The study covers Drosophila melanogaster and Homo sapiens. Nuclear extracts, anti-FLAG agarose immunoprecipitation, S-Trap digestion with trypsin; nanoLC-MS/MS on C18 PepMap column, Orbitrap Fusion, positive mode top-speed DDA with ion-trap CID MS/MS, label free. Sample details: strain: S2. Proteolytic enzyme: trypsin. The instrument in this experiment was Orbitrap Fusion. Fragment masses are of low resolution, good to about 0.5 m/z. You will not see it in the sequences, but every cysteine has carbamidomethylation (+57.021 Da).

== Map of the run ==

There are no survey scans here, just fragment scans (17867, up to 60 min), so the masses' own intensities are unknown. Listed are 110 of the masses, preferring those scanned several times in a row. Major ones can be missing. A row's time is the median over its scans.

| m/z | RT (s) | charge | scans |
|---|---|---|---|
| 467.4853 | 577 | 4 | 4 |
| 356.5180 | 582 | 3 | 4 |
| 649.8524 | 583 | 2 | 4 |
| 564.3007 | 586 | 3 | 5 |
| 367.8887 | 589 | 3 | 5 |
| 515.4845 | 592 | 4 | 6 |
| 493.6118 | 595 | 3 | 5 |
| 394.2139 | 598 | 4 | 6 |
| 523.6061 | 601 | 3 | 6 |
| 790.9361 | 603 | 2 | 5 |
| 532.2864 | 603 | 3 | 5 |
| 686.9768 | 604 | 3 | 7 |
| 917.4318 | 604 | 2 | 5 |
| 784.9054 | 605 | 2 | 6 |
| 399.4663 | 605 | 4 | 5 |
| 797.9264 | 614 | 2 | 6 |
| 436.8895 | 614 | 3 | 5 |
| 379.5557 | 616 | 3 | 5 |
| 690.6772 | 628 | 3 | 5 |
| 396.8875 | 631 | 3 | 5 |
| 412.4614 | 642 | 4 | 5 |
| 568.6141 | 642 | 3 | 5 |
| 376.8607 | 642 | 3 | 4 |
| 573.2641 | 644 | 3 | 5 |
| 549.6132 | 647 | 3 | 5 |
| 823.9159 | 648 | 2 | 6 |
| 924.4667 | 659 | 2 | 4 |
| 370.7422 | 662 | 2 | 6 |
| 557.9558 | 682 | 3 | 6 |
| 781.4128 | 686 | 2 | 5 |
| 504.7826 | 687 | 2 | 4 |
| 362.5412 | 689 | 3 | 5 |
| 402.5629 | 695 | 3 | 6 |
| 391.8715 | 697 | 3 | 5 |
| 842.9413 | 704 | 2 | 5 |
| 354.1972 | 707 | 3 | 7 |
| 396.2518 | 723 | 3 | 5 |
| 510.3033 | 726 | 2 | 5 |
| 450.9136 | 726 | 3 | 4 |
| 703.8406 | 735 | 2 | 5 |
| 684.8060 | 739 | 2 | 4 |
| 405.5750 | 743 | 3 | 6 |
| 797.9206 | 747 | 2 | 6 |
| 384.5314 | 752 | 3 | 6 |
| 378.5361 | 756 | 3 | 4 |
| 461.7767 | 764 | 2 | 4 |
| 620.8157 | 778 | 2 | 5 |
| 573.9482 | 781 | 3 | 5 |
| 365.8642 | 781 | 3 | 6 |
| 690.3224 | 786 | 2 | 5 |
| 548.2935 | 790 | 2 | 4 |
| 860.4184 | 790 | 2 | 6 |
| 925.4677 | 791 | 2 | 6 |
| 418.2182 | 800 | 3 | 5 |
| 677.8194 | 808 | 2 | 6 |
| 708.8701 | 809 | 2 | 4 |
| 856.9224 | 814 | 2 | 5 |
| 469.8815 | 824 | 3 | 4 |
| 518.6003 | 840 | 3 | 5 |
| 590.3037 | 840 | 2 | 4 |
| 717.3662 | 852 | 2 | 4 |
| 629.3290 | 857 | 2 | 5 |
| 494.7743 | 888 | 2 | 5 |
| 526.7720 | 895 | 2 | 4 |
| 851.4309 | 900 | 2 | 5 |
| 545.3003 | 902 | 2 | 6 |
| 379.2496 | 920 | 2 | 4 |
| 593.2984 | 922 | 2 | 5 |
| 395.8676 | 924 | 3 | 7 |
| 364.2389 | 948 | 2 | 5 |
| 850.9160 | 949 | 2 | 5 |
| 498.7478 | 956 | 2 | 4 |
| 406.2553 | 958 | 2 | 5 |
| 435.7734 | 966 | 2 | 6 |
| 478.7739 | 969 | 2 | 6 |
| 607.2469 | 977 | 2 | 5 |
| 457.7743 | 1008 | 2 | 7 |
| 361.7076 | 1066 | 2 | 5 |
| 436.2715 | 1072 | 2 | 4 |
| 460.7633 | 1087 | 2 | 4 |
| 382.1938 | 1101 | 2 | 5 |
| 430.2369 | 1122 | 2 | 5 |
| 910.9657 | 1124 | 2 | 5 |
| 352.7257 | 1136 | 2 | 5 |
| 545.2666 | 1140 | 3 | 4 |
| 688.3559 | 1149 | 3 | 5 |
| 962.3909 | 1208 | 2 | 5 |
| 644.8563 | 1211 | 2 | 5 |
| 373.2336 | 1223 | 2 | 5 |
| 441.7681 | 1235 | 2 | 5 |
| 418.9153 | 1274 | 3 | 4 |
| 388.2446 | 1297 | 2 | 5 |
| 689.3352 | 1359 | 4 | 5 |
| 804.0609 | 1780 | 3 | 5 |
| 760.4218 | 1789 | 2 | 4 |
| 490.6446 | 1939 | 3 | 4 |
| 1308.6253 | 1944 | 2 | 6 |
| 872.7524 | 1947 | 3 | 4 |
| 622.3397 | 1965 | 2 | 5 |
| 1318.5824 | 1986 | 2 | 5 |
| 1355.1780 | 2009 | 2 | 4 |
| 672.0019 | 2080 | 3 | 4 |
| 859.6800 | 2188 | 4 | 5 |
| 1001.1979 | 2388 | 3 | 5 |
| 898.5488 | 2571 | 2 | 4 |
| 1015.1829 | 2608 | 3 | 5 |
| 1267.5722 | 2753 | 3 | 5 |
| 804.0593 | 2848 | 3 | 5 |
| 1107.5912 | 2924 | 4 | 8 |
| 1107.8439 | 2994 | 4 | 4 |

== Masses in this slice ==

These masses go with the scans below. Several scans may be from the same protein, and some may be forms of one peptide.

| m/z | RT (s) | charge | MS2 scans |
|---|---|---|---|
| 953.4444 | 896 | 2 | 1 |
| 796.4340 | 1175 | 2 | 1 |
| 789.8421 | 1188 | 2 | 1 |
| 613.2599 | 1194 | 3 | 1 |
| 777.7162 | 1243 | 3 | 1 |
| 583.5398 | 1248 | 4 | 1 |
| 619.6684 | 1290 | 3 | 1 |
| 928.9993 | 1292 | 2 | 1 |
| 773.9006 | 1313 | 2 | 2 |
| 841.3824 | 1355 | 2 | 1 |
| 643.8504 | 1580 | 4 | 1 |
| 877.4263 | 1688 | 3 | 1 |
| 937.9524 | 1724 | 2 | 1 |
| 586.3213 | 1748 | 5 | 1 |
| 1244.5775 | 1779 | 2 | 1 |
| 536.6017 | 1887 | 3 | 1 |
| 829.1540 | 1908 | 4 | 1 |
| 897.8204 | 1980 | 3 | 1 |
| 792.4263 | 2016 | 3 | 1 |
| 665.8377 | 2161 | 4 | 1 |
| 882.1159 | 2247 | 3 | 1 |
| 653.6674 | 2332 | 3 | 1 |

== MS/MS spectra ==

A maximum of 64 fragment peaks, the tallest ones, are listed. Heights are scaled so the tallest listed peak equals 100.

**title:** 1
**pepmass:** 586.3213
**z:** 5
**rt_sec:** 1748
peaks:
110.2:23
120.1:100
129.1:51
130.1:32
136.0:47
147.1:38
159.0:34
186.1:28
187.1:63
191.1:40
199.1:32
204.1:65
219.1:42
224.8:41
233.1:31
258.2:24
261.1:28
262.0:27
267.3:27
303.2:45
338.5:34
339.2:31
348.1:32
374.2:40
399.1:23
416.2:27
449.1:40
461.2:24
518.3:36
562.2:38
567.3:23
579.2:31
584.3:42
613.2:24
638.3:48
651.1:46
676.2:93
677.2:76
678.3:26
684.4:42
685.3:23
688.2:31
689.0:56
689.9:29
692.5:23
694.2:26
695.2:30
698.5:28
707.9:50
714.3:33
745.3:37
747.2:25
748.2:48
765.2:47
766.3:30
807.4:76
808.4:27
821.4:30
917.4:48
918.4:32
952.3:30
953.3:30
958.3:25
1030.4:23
Peptide candidates:
1) QVHTLDAVLLSHPDAYHLGALPYLVGK, 99%
From: Probable cleavage and polyadenylation specificity factor subunit 2 (Cpsf100, Q9V3D6)
What each peak is: 110.2 -> Imm-H, 136.0 -> Imm-Y, 147.1 -> y1, 186.1 -> y2-H2O, 204.1 -> y2, 303.2 -> y3, 399.1 -> y4-NH3, 416.2 -> y4, 579.2 -> y5 or b5, 584.3 -> y16+++ or y11++, 613.2 -> y17+++, 651.1 -> y18+++, 676.2 -> y6, 694.2 -> b6, 747.2 -> b7-H2O, 765.2 -> b7, 766.3 -> b7 13C, 807.4 -> y15++, 821.4 -> y23+++, 917.4 -> y9, 918.4 -> y9 13C, 1030.4 -> y10

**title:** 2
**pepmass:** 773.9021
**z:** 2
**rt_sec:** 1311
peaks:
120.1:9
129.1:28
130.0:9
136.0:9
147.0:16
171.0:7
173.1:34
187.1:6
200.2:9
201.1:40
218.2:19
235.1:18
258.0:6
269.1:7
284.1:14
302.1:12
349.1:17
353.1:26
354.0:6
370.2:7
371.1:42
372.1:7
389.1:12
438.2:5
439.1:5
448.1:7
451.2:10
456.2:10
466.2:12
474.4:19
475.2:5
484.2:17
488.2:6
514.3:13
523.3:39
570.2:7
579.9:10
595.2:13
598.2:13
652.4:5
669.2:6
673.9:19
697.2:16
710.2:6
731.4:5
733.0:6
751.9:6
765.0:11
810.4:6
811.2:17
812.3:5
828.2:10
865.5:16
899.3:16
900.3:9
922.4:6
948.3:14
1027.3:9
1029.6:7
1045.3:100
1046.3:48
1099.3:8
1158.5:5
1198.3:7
Peptide candidates:
1) SLTSLPHTDFVMAK, 99%
From: Eukaryotic translation initiation factor 3 subunit K (eIF3k, Q9W2D9)
What each peak is: 120.1 -> Imm-F, 129.1 -> y1-H2O, 147.0 -> y1, 173.1 -> a2, 200.2 -> y2-H2O, 201.1 -> b2, 218.2 -> y2, 284.1 -> b3-H2O, 302.1 -> b3, 349.1 -> y3, 371.1 -> b4-H2O, 372.1 -> b4-H2O 13C, 389.1 -> b4, 448.1 -> y4, 484.2 -> b5-H2O, 514.3 -> y9-H2O++, 523.3 -> y9++, 579.9 -> y10++, 595.2 -> y5, 673.9 -> y12++, 710.2 -> y6, 765.0 -> precursor-H2O++, 811.2 -> y7, 812.3 -> y7 13C, 948.3 -> y8, 1045.3 -> y9, 1046.3 -> y9 13C, 1099.3 -> b10, 1158.5 -> y10

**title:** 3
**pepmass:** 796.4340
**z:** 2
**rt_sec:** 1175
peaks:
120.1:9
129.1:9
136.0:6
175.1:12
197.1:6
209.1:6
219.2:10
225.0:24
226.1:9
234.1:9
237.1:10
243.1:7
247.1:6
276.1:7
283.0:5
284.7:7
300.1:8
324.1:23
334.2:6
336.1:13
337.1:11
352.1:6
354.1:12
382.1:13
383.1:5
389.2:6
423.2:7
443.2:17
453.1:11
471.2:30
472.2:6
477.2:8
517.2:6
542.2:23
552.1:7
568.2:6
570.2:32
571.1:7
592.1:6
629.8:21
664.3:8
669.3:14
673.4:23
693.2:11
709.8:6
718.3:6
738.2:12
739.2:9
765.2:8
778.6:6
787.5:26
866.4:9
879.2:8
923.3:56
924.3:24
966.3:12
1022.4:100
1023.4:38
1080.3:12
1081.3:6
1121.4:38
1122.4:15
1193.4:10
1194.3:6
Peptide candidates:
1) FVSHVVGTTFQTIR, 99%
From: Eukaryotic translation initiation factor 3 subunit K (eIF3k, Q9W2D9)
What each peak is: 175.1 -> y1, 219.2 -> a2, 247.1 -> b2, 334.2 -> b3, 389.2 -> y3, 443.2 -> a4, 453.1 -> b4-H2O, 471.2 -> b4, 472.2 -> b4 13C, 517.2 -> y4, 542.2 -> a5, 552.1 -> b5-H2O, 570.2 -> b5, 571.1 -> b5 13C, 629.8 -> y11++, 664.3 -> y5, 669.3 -> b6, 673.4 -> y12++, 765.2 -> y6, 787.5 -> precursor-H2O++, 866.4 -> y7, 923.3 -> y8, 924.3 -> y8 13C, 1022.4 -> y9, 1023.4 -> y9 13C, 1121.4 -> y10, 1122.4 -> y10 13C

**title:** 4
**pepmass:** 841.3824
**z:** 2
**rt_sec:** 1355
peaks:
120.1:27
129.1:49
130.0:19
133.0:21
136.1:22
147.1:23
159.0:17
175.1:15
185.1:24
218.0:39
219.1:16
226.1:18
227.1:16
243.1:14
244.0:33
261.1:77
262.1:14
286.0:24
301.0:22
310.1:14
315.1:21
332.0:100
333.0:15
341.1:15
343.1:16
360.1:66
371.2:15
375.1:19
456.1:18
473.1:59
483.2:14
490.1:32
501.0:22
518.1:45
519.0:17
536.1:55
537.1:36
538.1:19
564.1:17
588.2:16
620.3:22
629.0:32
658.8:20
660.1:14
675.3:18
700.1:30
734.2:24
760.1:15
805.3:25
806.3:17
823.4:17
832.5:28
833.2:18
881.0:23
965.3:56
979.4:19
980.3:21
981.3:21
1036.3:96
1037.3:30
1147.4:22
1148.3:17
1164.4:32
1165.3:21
Peptide candidates:
1) CGNWQACANFIVNK, 99%
From: Eukaryotic translation initiation factor 3 subunit C (eIF3c, A1ZAX1)
What each peak is: 120.1 -> Imm-F, 129.1 -> y1-H2O, 133.0 -> a1, 147.1 -> y1, 159.0 -> Imm-W, 218.0 -> b2, 261.1 -> y2, 315.1 -> b3-NH3, 332.0 -> b3, 343.1 -> y3-NH3, 360.1 -> y3, 456.1 -> y4-NH3, 473.1 -> y4, 483.2 -> y8++, 490.1 -> a4, 501.0 -> b4-NH3, 518.1 -> b4, 519.0 -> b4 13C, 620.3 -> y5, 629.0 -> b5-NH3, 700.1 -> b6-NH3, 734.2 -> y6, 805.3 -> y7, 806.3 -> y7 13C, 832.5 -> precursor-H2O++, 965.3 -> y8, 1036.3 -> y9, 1037.3 -> y9 13C, 1147.4 -> y10-NH3, 1148.3 -> y10-NH3 13C, 1164.4 -> y10, 1165.3 -> y10 13C

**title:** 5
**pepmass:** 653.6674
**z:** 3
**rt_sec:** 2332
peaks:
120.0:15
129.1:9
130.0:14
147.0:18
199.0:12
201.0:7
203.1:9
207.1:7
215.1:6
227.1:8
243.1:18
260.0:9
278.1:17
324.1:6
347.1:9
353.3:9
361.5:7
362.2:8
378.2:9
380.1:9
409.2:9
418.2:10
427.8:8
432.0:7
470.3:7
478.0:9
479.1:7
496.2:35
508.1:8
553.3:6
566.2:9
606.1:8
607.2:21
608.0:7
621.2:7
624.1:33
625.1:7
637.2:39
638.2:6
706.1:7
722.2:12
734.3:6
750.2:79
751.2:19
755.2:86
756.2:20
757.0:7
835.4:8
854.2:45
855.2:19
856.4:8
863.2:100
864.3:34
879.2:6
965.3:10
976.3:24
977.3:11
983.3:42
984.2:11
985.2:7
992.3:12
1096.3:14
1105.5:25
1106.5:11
Peptide candidates:
1) LEHWALLLEVMQSMMK, 99%
From: Eukaryotic translation initiation factor 3 subunit C (eIF3c, A1ZAX1)
What each peak is: 130.0 -> y1-NH3, 147.0 -> y1, 215.1 -> a2, 243.1 -> b2, 260.0 -> y2-H2O, 278.1 -> y2, 378.2 -> y6++, 380.1 -> b3, 409.2 -> y3, 427.8 -> y7++, 478.0 -> y4-H2O, 496.2 -> y4, 553.3 -> b9++, 566.2 -> b4, 606.1 -> y5-H2O, 607.2 -> y5-NH3, 608.0 -> y5-NH3 13C, 624.1 -> y5, 625.1 -> y5 13C, 637.2 -> b5, 638.2 -> b5 13C, 722.2 -> a6, 750.2 -> b6, 751.2 -> b6 13C, 755.2 -> y6, 756.2 -> y6 13C, 854.2 -> y7, 855.2 -> y7 13C, 863.2 -> b7, 864.3 -> b7 13C, 965.3 -> y8-H2O, 976.3 -> b8, 977.3 -> b8 13C, 983.3 -> y8, 984.2 -> y8 13C, 1096.3 -> y9, 1105.5 -> b9, 1106.5 -> b9 13C

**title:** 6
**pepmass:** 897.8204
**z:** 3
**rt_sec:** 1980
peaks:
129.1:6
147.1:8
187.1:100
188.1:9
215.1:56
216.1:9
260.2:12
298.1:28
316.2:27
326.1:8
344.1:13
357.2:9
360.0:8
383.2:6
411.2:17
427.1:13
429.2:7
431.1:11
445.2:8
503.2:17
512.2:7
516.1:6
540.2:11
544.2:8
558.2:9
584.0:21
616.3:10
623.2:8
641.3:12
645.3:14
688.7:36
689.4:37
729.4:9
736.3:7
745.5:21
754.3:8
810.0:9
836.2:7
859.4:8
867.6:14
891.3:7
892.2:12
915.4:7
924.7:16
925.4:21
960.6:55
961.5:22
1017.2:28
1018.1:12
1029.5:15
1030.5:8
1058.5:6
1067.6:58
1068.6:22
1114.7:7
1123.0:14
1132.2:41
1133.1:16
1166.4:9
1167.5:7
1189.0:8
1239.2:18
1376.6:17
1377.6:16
Peptide candidates:
1) TLTLETLADDEIPIHNSVLINELK, 99%
From: Probable cleavage and polyadenylation specificity factor subunit 2 (Cpsf100, Q9V3D6)
What each peak is: 129.1 -> y1-H2O, 147.1 -> y1, 187.1 -> a2, 215.1 -> b2, 260.2 -> y2, 298.1 -> b3-H2O, 316.2 -> b3, 411.2 -> b4-H2O, 429.2 -> b4, 503.2 -> y4, 540.2 -> b5-H2O or y14+++, 558.2 -> b5, 584.0 -> y10++, 616.3 -> y5, 641.3 -> b6-H2O, 688.7 -> y12++, 729.4 -> y6, 736.3 -> y13-H2O++, 745.5 -> y13++, 810.0 -> y14++, 867.6 -> y15++, 915.4 -> y8, 925.4 -> y16++, 960.6 -> y17++, 1017.2 -> y18++, 1029.5 -> y9, 1030.5 -> y9 13C, 1058.5 -> y19-H2O++, 1067.6 -> y19++, 1123.0 -> y20-H2O++, 1132.2 -> y20++, 1189.0 -> y21++, 1239.2 -> y22++

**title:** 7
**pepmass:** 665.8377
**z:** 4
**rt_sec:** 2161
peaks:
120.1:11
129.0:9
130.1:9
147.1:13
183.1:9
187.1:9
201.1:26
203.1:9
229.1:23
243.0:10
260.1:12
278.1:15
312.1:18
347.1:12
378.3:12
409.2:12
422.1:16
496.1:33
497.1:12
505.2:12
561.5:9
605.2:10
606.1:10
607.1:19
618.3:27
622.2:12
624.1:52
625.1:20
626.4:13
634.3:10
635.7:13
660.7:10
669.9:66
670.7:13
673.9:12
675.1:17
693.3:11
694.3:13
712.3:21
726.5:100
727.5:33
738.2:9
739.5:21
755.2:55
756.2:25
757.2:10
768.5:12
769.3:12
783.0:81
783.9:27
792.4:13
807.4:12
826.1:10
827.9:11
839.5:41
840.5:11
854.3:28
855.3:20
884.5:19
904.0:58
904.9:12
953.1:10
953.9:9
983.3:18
Against scan 5, this peptide measures about 701.34 Da heavier. Recurring here: that scan's y1, y2, y4, y5, y6, y6++, y7 and y8. Moved by the same mass, divided by the ion's charge: that scan's b9++ to 904.0 (b15++ here).
Peptide candidates:
1) ISEPM[+15.9949]KLEHWALLLEVMQSMMK, 98%
From: Eukaryotic translation initiation factor 3 subunit C (eIF3c, A1ZAX1)
What each peak is: 129.0 -> y1-H2O, 147.1 -> y1, 201.1 -> b2, 260.1 -> y2-H2O, 278.1 -> y2, 312.1 -> b3-H2O, 378.3 -> y6++, 409.2 -> y3 or b4-H2O, 496.1 -> y4, 497.1 -> y4 13C, 605.2 -> y10++, 607.1 -> y5-NH3, 624.1 -> y5, 625.1 -> y5 13C, 634.3 -> b10++, 669.9 -> b11++, 726.5 -> b12++, 738.2 -> y6-NH3, 755.2 -> y6, 756.2 -> y6 13C, 783.0 -> b13++, 839.5 -> b14++, 854.3 -> y7, 904.0 -> b15++, 983.3 -> y8

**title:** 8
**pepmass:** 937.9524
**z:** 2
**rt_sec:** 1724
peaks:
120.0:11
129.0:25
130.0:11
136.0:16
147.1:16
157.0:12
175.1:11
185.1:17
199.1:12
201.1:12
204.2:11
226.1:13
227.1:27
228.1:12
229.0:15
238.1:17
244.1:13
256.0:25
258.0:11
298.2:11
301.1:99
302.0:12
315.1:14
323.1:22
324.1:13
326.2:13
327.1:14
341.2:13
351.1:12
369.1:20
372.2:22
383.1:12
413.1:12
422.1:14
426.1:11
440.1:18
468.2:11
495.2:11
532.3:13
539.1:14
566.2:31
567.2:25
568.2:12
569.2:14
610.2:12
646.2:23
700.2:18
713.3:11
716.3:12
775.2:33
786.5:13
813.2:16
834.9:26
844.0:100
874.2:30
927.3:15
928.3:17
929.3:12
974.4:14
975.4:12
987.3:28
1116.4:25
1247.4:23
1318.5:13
Peptide candidates:
1) TSPGTLAMELVENCAPGK, 99%
From: Probable cleavage and polyadenylation specificity factor subunit 2 (Cpsf100, Q9V3D6)
What each peak is: 129.0 -> y1-H2O, 147.1 -> y1, 204.2 -> y2, 258.0 -> a3, 301.1 -> y3, 315.1 -> a4, 372.2 -> y4, 426.1 -> b5-H2O, 532.3 -> y5, 539.1 -> b6-H2O, 610.2 -> b7-H2O, 646.2 -> y6, 716.3 -> y13++, 775.2 -> y7, 844.0 -> y16++, 874.2 -> y8, 987.3 -> y9, 1116.4 -> y10, 1247.4 -> y11, 1318.5 -> y12

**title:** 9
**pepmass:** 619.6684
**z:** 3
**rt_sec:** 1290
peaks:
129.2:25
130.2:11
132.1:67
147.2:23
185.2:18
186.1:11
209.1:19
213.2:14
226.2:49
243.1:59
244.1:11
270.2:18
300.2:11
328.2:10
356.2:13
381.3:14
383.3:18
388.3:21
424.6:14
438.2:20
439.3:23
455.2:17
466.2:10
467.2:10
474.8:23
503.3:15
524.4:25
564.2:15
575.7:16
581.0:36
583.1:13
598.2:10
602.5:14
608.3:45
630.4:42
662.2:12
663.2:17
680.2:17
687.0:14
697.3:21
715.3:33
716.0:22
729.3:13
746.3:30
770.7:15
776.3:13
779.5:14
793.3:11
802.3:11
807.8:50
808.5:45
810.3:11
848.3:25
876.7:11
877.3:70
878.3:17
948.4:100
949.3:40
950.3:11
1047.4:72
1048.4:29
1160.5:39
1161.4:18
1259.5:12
Peptide candidates:
1) NQGQGLVIVAMQDDKIK, 99%
From: Eukaryotic translation initiation factor 3 subunit K (eIF3k, Q9W2D9)
What each peak is: 147.2 -> y1, 300.2 -> b3, 388.3 -> y3, 439.3 -> y7++, 455.2 -> b9++, 467.2 -> b5-H2O, 474.8 -> y8++, 503.3 -> y4, 524.4 -> y9++, 581.0 -> y10++, 598.2 -> b6, 630.4 -> y11++, 680.2 -> b7-NH3, 687.0 -> y12++, 697.3 -> b7, 715.3 -> y13++, 729.3 -> y6-NH3, 746.3 -> y6, 779.5 -> y14++, 807.8 -> y15++, 810.3 -> b8, 877.3 -> y7, 878.3 -> y7 13C, 948.4 -> y8, 949.3 -> y8 13C, 1047.4 -> y9, 1048.4 -> y9 13C, 1160.5 -> y10, 1161.4 -> y10 13C, 1259.5 -> y11

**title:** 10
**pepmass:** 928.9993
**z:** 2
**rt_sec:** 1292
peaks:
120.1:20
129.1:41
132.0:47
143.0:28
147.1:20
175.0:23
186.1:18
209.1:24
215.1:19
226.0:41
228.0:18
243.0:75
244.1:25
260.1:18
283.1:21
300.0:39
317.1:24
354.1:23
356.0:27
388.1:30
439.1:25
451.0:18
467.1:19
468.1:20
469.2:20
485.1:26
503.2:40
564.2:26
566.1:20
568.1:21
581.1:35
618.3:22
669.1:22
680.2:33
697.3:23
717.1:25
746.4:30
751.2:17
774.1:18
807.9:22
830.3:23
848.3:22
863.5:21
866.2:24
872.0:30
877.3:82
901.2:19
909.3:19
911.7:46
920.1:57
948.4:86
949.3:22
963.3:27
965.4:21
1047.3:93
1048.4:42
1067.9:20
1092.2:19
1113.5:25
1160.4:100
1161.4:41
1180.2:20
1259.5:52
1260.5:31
The same neutral mass as scan 9, in a different charge state and at about the same time. Shared peaks include that scan's y4, y6, y7, y8, y9, y10, y11 and y15++.
Peptide candidates:
1) NQGQGLVIVAMQDDKIK, 99%
From: Eukaryotic translation initiation factor 3 subunit K (eIF3k, Q9W2D9)
What each peak is: 129.1 -> y1-H2O, 147.1 -> y1, 215.1 -> a2, 226.0 -> b2-NH3, 243.0 -> b2, 260.1 -> y2, 283.1 -> b3-NH3, 300.0 -> b3, 388.1 -> y3, 467.1 -> b5-H2O, 468.1 -> b5-NH3, 485.1 -> b5, 503.2 -> y4, 581.1 -> b6-NH3 or y10++, 618.3 -> y5, 680.2 -> b7-NH3, 697.3 -> b7, 746.4 -> y6, 807.9 -> y15++, 872.0 -> y16++, 877.3 -> y7, 909.3 -> b9, 920.1 -> precursor-H2O++, 948.4 -> y8, 949.3 -> y8 13C, 963.3 -> b10-NH3, 1047.3 -> y9, 1048.4 -> y9 13C, 1160.4 -> y10, 1161.4 -> y10 13C, 1259.5 -> y11, 1260.5 -> y11 13C

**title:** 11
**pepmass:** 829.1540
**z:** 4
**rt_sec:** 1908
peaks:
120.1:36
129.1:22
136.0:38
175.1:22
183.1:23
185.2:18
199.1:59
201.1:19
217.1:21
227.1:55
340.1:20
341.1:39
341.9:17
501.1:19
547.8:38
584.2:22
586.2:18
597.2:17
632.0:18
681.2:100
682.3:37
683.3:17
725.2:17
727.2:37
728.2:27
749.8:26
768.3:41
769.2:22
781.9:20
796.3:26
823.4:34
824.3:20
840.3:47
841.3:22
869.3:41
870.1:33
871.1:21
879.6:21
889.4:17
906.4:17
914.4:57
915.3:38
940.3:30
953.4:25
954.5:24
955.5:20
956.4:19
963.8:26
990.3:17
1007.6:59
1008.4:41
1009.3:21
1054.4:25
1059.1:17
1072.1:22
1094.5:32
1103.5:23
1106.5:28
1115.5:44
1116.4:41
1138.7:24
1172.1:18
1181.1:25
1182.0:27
Peptide candidates:
1) LLLANADIIM[+15.9949]SESVAEEHEEYATSPFYVR, 99%
From: Eukaryotic translation initiation factor 3 subunit C (eIF3c, A1ZAX1)
What each peak is: 120.1 -> Imm-F, 136.0 -> Imm-Y, 175.1 -> y1, 199.1 -> a2, 227.1 -> b2, 340.1 -> b3, 341.1 -> y5++, 584.2 -> y4, 586.2 -> y14+++ or b11++, 681.2 -> y5, 682.3 -> y5 13C, 749.8 -> y12++, 768.3 -> y6, 769.2 -> y6 13C, 869.3 -> y7, 914.4 -> y15++, 940.3 -> y8, 963.8 -> y16++, 1007.6 -> y17++, 1072.1 -> y18++, 1103.5 -> y9, 1106.5 -> y19-H2O++ or b20++, 1115.5 -> y19++

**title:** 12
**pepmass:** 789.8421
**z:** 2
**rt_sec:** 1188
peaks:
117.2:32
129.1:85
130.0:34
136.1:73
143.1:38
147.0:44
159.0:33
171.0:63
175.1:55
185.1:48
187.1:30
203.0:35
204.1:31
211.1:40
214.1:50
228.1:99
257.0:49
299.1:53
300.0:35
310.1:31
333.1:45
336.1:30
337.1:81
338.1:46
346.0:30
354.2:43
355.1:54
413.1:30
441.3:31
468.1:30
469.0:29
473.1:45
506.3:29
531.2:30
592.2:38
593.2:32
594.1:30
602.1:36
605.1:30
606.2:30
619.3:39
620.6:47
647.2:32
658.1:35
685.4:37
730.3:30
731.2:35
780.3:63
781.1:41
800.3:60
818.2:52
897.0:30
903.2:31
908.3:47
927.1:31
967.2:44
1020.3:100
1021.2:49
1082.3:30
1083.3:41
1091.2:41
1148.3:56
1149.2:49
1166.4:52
Peptide candidates:
1) VAMEGCLSEEYYK, 99%
From: Probable cleavage and polyadenylation specificity factor subunit 2 (Cpsf100, Q9V3D6)
What each peak is: 129.1 -> y1-H2O, 136.1 -> Imm-Y, 143.1 -> a2, 147.0 -> y1, 171.0 -> b2, 310.1 -> y2, 413.1 -> b4-H2O, 473.1 -> y3, 602.1 -> y4, 731.2 -> y5, 818.2 -> y6, 1091.2 -> y8, 1148.3 -> y9, 1149.2 -> y9 13C

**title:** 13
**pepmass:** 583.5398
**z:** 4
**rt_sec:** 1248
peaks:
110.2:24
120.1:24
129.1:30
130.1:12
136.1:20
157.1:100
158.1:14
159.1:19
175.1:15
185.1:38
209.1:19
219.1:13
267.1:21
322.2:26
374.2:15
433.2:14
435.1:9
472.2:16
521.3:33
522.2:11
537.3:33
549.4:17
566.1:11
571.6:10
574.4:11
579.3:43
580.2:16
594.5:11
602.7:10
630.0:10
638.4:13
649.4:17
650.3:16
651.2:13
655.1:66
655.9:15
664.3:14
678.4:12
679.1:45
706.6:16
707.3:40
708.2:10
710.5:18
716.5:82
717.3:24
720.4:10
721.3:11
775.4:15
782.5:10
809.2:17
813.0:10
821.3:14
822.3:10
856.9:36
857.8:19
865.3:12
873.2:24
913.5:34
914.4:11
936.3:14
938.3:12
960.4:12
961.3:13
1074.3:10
Peptide candidates:
1) AILAHIYHHAMHDNWFQAR, 99%
From: Eukaryotic translation initiation factor 3 subunit C (eIF3c, A1ZAX1)
What each peak is: 110.2 -> Imm-H, 120.1 -> Imm-F, 136.1 -> Imm-Y, 157.1 -> a2 or y1-H2O, 159.1 -> Imm-W, 175.1 -> y1, 185.1 -> b2, 374.2 -> y3, 521.3 -> y4, 522.2 -> y4 13C, 537.3 -> y8++, 579.3 -> precursor-H2O++++, 602.7 -> y9++, 638.4 -> y10++, 655.1 -> y15+++, 679.1 -> y16+++, 707.3 -> y5, 708.2 -> y5 13C, 716.5 -> y17+++, 775.4 -> y12++, 782.5 -> b7, 813.0 -> b14++, 821.3 -> y6, 822.3 -> y6 13C, 856.9 -> y13++, 913.5 -> y14++, 936.3 -> y7, 1074.3 -> y17++

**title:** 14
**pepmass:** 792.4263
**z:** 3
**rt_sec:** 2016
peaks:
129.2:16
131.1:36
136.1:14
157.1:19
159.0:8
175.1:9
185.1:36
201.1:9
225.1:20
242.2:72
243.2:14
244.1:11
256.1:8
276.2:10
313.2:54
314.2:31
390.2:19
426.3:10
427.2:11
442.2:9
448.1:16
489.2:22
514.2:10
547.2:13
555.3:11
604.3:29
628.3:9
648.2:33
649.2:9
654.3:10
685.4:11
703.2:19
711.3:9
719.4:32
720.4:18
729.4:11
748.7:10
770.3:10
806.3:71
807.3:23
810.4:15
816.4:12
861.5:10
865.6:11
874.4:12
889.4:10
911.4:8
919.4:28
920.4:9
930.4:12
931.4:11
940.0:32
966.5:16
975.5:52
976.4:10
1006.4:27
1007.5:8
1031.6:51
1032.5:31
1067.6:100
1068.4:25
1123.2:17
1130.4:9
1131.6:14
Peptide candidates:
1) LQALAMQFVDKVTNLVDVNEK, 99%
From: Eukaryotic translation initiation factor 3 subunit C (eIF3c, A1ZAX1)
What each peak is: 225.1 -> b2-NH3, 242.2 -> b2, 276.2 -> y2, 313.2 -> b3, 390.2 -> y3, 426.3 -> b4, 489.2 -> y4, 604.3 -> y5, 628.3 -> b6, 703.2 -> y6, 810.4 -> y14++, 816.4 -> y7, 865.6 -> y15-H2O++, 874.4 -> y15++, 930.4 -> y8, 940.0 -> y16++, 975.5 -> y17++, 1031.6 -> y9, 1032.5 -> y9 13C, 1067.6 -> y19++, 1130.4 -> y10, 1131.6 -> y20++

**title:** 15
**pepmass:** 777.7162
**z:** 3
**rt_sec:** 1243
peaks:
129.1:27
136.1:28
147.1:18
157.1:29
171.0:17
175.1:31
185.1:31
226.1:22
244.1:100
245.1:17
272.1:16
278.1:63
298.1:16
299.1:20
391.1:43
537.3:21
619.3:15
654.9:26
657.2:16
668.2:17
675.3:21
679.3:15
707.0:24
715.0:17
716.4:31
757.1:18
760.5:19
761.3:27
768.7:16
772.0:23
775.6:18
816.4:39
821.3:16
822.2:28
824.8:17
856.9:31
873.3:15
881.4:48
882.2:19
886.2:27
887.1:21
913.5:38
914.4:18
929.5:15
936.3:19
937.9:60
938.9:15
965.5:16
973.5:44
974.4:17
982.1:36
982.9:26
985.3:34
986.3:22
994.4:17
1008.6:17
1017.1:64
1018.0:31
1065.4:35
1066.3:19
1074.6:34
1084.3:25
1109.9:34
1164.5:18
The same neutral mass as scan 13, at another charge and at about the same time. The peaks in common include that scan's y1, y6, y7, y8++, y12++, y13++, y14++ and y17+++.
Peptide candidates:
1) AILAHIYHHAMHDNWFQAR, 99%
From: Eukaryotic translation initiation factor 3 subunit C (eIF3c, A1ZAX1)
What each peak is: 136.1 -> Imm-Y, 157.1 -> a2 or y1-H2O, 175.1 -> y1, 185.1 -> b2, 298.1 -> b3, 537.3 -> y8++, 619.3 -> b6, 707.0 -> y11++, 716.4 -> y17+++, 772.0 -> precursor-H2O+++, 775.6 -> y12++, 821.3 -> y6, 856.9 -> y13++, 913.5 -> y14++, 936.3 -> y7, 982.1 -> y15++

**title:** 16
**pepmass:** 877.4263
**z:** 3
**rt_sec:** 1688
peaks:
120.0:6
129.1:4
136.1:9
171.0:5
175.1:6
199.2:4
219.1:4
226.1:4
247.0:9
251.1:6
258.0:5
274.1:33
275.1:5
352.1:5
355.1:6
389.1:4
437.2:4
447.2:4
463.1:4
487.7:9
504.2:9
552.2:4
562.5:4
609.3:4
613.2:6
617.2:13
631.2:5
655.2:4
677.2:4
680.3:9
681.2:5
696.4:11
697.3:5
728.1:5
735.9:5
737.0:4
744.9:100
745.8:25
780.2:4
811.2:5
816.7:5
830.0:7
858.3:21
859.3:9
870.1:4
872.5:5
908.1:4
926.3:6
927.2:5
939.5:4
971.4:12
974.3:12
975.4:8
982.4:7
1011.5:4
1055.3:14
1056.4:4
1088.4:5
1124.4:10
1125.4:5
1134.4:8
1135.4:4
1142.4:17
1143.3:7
Peptide candidates:
1) LHTISGAMDESPPCYILQIDDVR, 99%
From: Probable cleavage and polyadenylation specificity factor subunit 2 (Cpsf100, Q9V3D6)
What each peak is: 136.1 -> Imm-Y, 175.1 -> y1, 251.1 -> b2, 274.1 -> y2, 352.1 -> b3, 389.1 -> y3, 447.2 -> b4-H2O, 504.2 -> y4, 552.2 -> b5, 609.3 -> b6, 617.2 -> y5, 680.3 -> b7, 681.2 -> b7 13C, 696.4 -> y11++, 744.9 -> y12++, 811.2 -> b8, 858.3 -> y7, 859.3 -> y7 13C, 926.3 -> b9, 971.4 -> y8, 1011.5 -> y17++, 1055.3 -> b10, 1056.4 -> b10 13C, 1124.4 -> b11-H2O, 1125.4 -> b11-H2O 13C, 1134.4 -> y9, 1135.4 -> y9 13C, 1142.4 -> b11, 1143.3 -> b11 13C

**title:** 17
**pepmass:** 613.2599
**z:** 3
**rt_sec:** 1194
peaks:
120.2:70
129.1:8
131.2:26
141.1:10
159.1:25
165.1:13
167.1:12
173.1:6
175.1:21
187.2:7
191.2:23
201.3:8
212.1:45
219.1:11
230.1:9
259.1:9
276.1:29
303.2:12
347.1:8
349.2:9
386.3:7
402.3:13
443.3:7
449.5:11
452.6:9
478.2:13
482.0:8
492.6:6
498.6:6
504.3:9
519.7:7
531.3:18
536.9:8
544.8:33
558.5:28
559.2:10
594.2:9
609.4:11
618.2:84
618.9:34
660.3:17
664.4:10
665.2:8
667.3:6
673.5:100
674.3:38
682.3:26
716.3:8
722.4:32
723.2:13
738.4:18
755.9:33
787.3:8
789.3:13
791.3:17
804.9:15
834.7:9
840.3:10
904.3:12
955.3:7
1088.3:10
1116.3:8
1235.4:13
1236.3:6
Peptide candidates:
1) ASAFQFS[+79.9663]DDEEEVKR, 95%
From: Eukaryotic translation initiation factor 3 subunit C (eIF3c, A1ZAX1)
What each peak is: 120.2 -> Imm-F, 141.1 -> b2-H2O, 159.1 -> b2, 175.1 -> y1, 212.1 -> b3-H2O, 230.1 -> b3, 303.2 -> y2, 349.2 -> a4, 402.3 -> y3, 452.6 -> y7++, 531.3 -> y4, 536.9 -> y12+++, 544.8 -> y9-H3PO4++, 618.2 -> y10-H3PO4++, 660.3 -> y5, 667.3 -> y10++, 682.3 -> y11-H3PO4++, 722.4 -> y11-H2O++, 755.9 -> y12-H3PO4++, 789.3 -> y6, 791.3 -> y13-H3PO4++, 804.9 -> y12++, 840.3 -> y13++, 904.3 -> y7

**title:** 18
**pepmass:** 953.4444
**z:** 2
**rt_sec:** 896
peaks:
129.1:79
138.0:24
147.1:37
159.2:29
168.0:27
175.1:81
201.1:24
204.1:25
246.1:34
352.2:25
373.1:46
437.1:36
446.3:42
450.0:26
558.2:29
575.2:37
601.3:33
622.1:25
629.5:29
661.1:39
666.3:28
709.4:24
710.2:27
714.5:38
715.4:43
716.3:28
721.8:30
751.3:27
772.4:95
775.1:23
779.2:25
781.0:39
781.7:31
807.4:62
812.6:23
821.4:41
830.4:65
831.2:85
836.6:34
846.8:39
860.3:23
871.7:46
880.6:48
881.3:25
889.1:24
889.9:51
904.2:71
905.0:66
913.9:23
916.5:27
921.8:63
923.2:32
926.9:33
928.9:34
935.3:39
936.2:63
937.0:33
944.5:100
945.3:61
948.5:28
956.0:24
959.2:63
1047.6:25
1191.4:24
Peptide candidates:
1) KRAEDDEDGEWETVVK, 99%
From: Eukaryotic translation initiation factor 3 subunit C (eIF3c, A1ZAX1)
What each peak is: 129.1 -> y1-H2O, 147.1 -> y1, 159.2 -> Imm-W, 246.1 -> y2, 446.3 -> y4, 558.2 -> y5-NH3, 575.2 -> y5, 666.3 -> b11++, 715.4 -> b6, 944.5 -> precursor-H2O++, 1191.4 -> y10

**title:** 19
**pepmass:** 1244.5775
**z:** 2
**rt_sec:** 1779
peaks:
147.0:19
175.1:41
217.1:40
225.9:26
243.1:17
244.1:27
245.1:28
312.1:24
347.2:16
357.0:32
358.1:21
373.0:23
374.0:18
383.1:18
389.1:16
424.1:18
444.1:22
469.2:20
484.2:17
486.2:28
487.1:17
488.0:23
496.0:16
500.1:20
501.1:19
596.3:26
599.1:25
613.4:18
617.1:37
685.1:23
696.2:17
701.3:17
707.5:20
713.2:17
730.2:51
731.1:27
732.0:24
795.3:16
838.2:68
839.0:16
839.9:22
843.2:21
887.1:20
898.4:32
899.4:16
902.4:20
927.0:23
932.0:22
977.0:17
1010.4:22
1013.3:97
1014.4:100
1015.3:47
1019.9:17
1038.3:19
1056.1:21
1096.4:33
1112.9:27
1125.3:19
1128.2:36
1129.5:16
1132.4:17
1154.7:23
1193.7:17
Peptide candidates:
1) MIINEELMASLDDPSETVGMHR, 99%
From: Eukaryotic translation initiation factor 3 subunit C (eIF3c, A1ZAX1)
What each peak is: 175.1 -> y1, 217.1 -> a2, 245.1 -> b2, 312.1 -> y2, 444.1 -> a4, 500.1 -> y4, 599.1 -> y5, 713.2 -> b6-NH3, 730.2 -> b6, 731.1 -> b6 13C, 843.2 -> b7, 1013.3 -> y9, 1128.2 -> y10, 1132.4 -> b10

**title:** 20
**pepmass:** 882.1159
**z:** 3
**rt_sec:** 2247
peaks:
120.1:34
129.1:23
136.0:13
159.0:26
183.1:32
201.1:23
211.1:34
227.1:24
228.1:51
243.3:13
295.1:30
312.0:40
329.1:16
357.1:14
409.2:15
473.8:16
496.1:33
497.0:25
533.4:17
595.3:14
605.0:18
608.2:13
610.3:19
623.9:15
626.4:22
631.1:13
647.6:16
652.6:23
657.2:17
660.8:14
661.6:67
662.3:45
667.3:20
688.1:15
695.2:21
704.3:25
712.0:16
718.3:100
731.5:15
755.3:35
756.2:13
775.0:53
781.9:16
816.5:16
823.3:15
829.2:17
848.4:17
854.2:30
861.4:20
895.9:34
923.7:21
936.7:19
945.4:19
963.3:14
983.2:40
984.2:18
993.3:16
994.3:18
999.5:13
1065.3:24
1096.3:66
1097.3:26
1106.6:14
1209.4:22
Compared with scan 7, this peptide measures about 16.00 Da lighter. Recurring here: that scan's b2, y4, y6, y7 and y8. Shifted by that mass, divided by the ion's charge: scan 7's b10++ to 626.4, b12++ to 718.3, b13++ to 775.0, b15++ to 895.9.
Peptide candidates:
1) ISEPMKLEHWALLLEVMQSMMK, 99%
From: Eukaryotic translation initiation factor 3 subunit C (eIF3c, A1ZAX1)
What each peak is: 159.0 -> Imm-W, 201.1 -> b2, 312.0 -> b3-H2O, 409.2 -> y3 or b4-H2O, 496.1 -> y4, 533.4 -> b9++, 626.4 -> b10++, 661.6 -> y11++ or b11++, 718.3 -> b12++, 755.3 -> y6, 756.2 -> y6 13C, 775.0 -> b13++, 854.2 -> y7, 895.9 -> b15++, 923.7 -> y15++, 945.4 -> b16++, 983.2 -> y8, 984.2 -> y8 13C, 1065.3 -> b9, 1096.3 -> y9, 1097.3 -> y9 13C, 1209.4 -> y10

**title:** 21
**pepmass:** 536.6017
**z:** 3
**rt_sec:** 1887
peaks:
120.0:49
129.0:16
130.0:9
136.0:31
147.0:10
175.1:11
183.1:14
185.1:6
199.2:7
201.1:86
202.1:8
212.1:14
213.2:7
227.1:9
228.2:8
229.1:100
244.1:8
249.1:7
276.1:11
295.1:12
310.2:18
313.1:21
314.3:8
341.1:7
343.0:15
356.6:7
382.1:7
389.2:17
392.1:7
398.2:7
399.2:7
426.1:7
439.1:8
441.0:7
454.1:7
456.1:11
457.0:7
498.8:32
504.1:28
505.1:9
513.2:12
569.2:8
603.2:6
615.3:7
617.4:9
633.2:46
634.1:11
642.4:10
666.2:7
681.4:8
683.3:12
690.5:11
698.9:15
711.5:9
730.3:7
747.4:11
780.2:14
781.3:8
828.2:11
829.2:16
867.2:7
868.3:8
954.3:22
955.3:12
Peptide candidates:
1) DIPNTLSSFEDLTR, 99%
From: Eukaryotic translation initiation factor 3 subunit C (eIF3c, A1ZAX1)
What each peak is: 120.0 -> Imm-F, 175.1 -> y1, 201.1 -> a2, 229.1 -> b2, 276.1 -> y2, 389.2 -> y3, 504.1 -> y4, 505.1 -> y4 13C, 615.3 -> y5-H2O, 633.2 -> y5, 634.1 -> y5 13C, 690.5 -> y12++, 780.2 -> y6, 781.3 -> y6 13C, 828.2 -> b8, 867.2 -> y7, 954.3 -> y8, 955.3 -> y8 13C

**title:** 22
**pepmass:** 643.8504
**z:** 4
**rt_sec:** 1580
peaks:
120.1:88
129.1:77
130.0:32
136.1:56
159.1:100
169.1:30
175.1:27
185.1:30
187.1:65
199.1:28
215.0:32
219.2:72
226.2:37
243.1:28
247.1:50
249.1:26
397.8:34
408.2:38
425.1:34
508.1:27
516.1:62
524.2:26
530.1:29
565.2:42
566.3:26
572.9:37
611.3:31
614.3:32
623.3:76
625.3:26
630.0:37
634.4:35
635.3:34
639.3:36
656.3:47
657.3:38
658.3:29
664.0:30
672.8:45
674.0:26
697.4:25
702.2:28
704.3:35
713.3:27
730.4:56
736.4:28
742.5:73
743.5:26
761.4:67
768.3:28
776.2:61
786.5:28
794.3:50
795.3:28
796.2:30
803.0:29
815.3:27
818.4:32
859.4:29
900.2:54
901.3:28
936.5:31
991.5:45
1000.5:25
Peptide candidates:
1) VFTPQKGEIIDVTSEIHIYQVR, 99%
From: Probable cleavage and polyadenylation specificity factor subunit 2 (Cpsf100, Q9V3D6)
What each peak is: 120.1 -> Imm-F, 136.1 -> Imm-Y, 175.1 -> y1, 219.2 -> a2, 247.1 -> b2, 565.2 -> y4, 572.9 -> y9++ or b5, 639.3 -> precursor-H2O++++, 672.8 -> y11++, 730.4 -> y12++, 742.5 -> y19+++, 776.2 -> y20+++, 815.3 -> y6, 859.4 -> a8, 936.5 -> y16++, 1000.5 -> b9 or y17++

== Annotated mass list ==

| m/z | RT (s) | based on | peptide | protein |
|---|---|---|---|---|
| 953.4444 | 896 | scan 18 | KRAEDDEDGEWETVVK | eIF3c |
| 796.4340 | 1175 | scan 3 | FVSHVVGTTFQTIR | eIF3k |
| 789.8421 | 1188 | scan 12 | VAMEGCLSEEYYK | Cpsf100 |
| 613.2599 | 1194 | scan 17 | ASAFQFS[+79.9663]DDEEEVKR | eIF3c |
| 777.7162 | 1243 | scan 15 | AILAHIYHHAMHDNWFQAR | eIF3c |
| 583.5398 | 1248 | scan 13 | AILAHIYHHAMHDNWFQAR | eIF3c |
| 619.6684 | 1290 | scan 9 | NQGQGLVIVAMQDDKIK | eIF3k |
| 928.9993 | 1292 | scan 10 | NQGQGLVIVAMQDDKIK | eIF3k |
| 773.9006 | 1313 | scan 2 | SLTSLPHTDFVMAK | eIF3k |
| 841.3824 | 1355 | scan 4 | CGNWQACANFIVNK | eIF3c |
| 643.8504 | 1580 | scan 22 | VFTPQKGEIIDVTSEIHIYQVR | Cpsf100 |
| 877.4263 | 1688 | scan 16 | LHTISGAMDESPPCYILQIDDVR | Cpsf100 |
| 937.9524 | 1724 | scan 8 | TSPGTLAMELVENCAPGK | Cpsf100 |
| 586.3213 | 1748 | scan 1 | QVHTLDAVLLSHPDAYHLGALPYLVGK | Cpsf100 |
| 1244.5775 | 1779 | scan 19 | MIINEELMASLDDPSETVGMHR | eIF3c |
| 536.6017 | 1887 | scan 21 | DIPNTLSSFEDLTR | eIF3c |
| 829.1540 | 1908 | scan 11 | LLLANADIIM[+15.9949]SESVAEEHEEYATSPFYVR | eIF3c |
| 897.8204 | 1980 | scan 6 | TLTLETLADDEIPIHNSVLINELK | Cpsf100 |
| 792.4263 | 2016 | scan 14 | LQALAMQFVDKVTNLVDVNEK | eIF3c |
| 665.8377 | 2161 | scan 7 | ISEPM[+15.9949]KLEHWALLLEVMQSMMK | eIF3c |
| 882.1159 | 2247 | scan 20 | ISEPMKLEHWALLLEVMQSMMK | eIF3c |
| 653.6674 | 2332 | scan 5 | LEHWALLLEVMQSMMK | eIF3c |

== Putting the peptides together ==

- Scans 1, 6, 8, 12, 16 and 22: 6 peptides of Probable cleavage and polyadenylation specificity factor subunit 2 (Cpsf100, Q9V3D6). These scans cover residues 7-29, 51-77, 360-377, 597-618, 670-693 and 732-744 of its 756 residues.
- Scans 2, 3, 9 and 10: 3 peptides of Eukaryotic translation initiation factor 3 subunit K (eIF3k, Q9W2D9). These scans cover residues 77-90, 145-158 and 185-201 of its 222 residues.
- Scans 4, 5, 7, 11, 13, 14, 15, 17, 18, 19, 20 and 21: 10 peptides of Eukaryotic translation initiation factor 3 subunit C (eIF3c, A1ZAX1). These scans cover residues 28-42, 70-83, 272-287, 368-418, 534-552, 712-725, 791-812 and 818-838 of its 910 residues.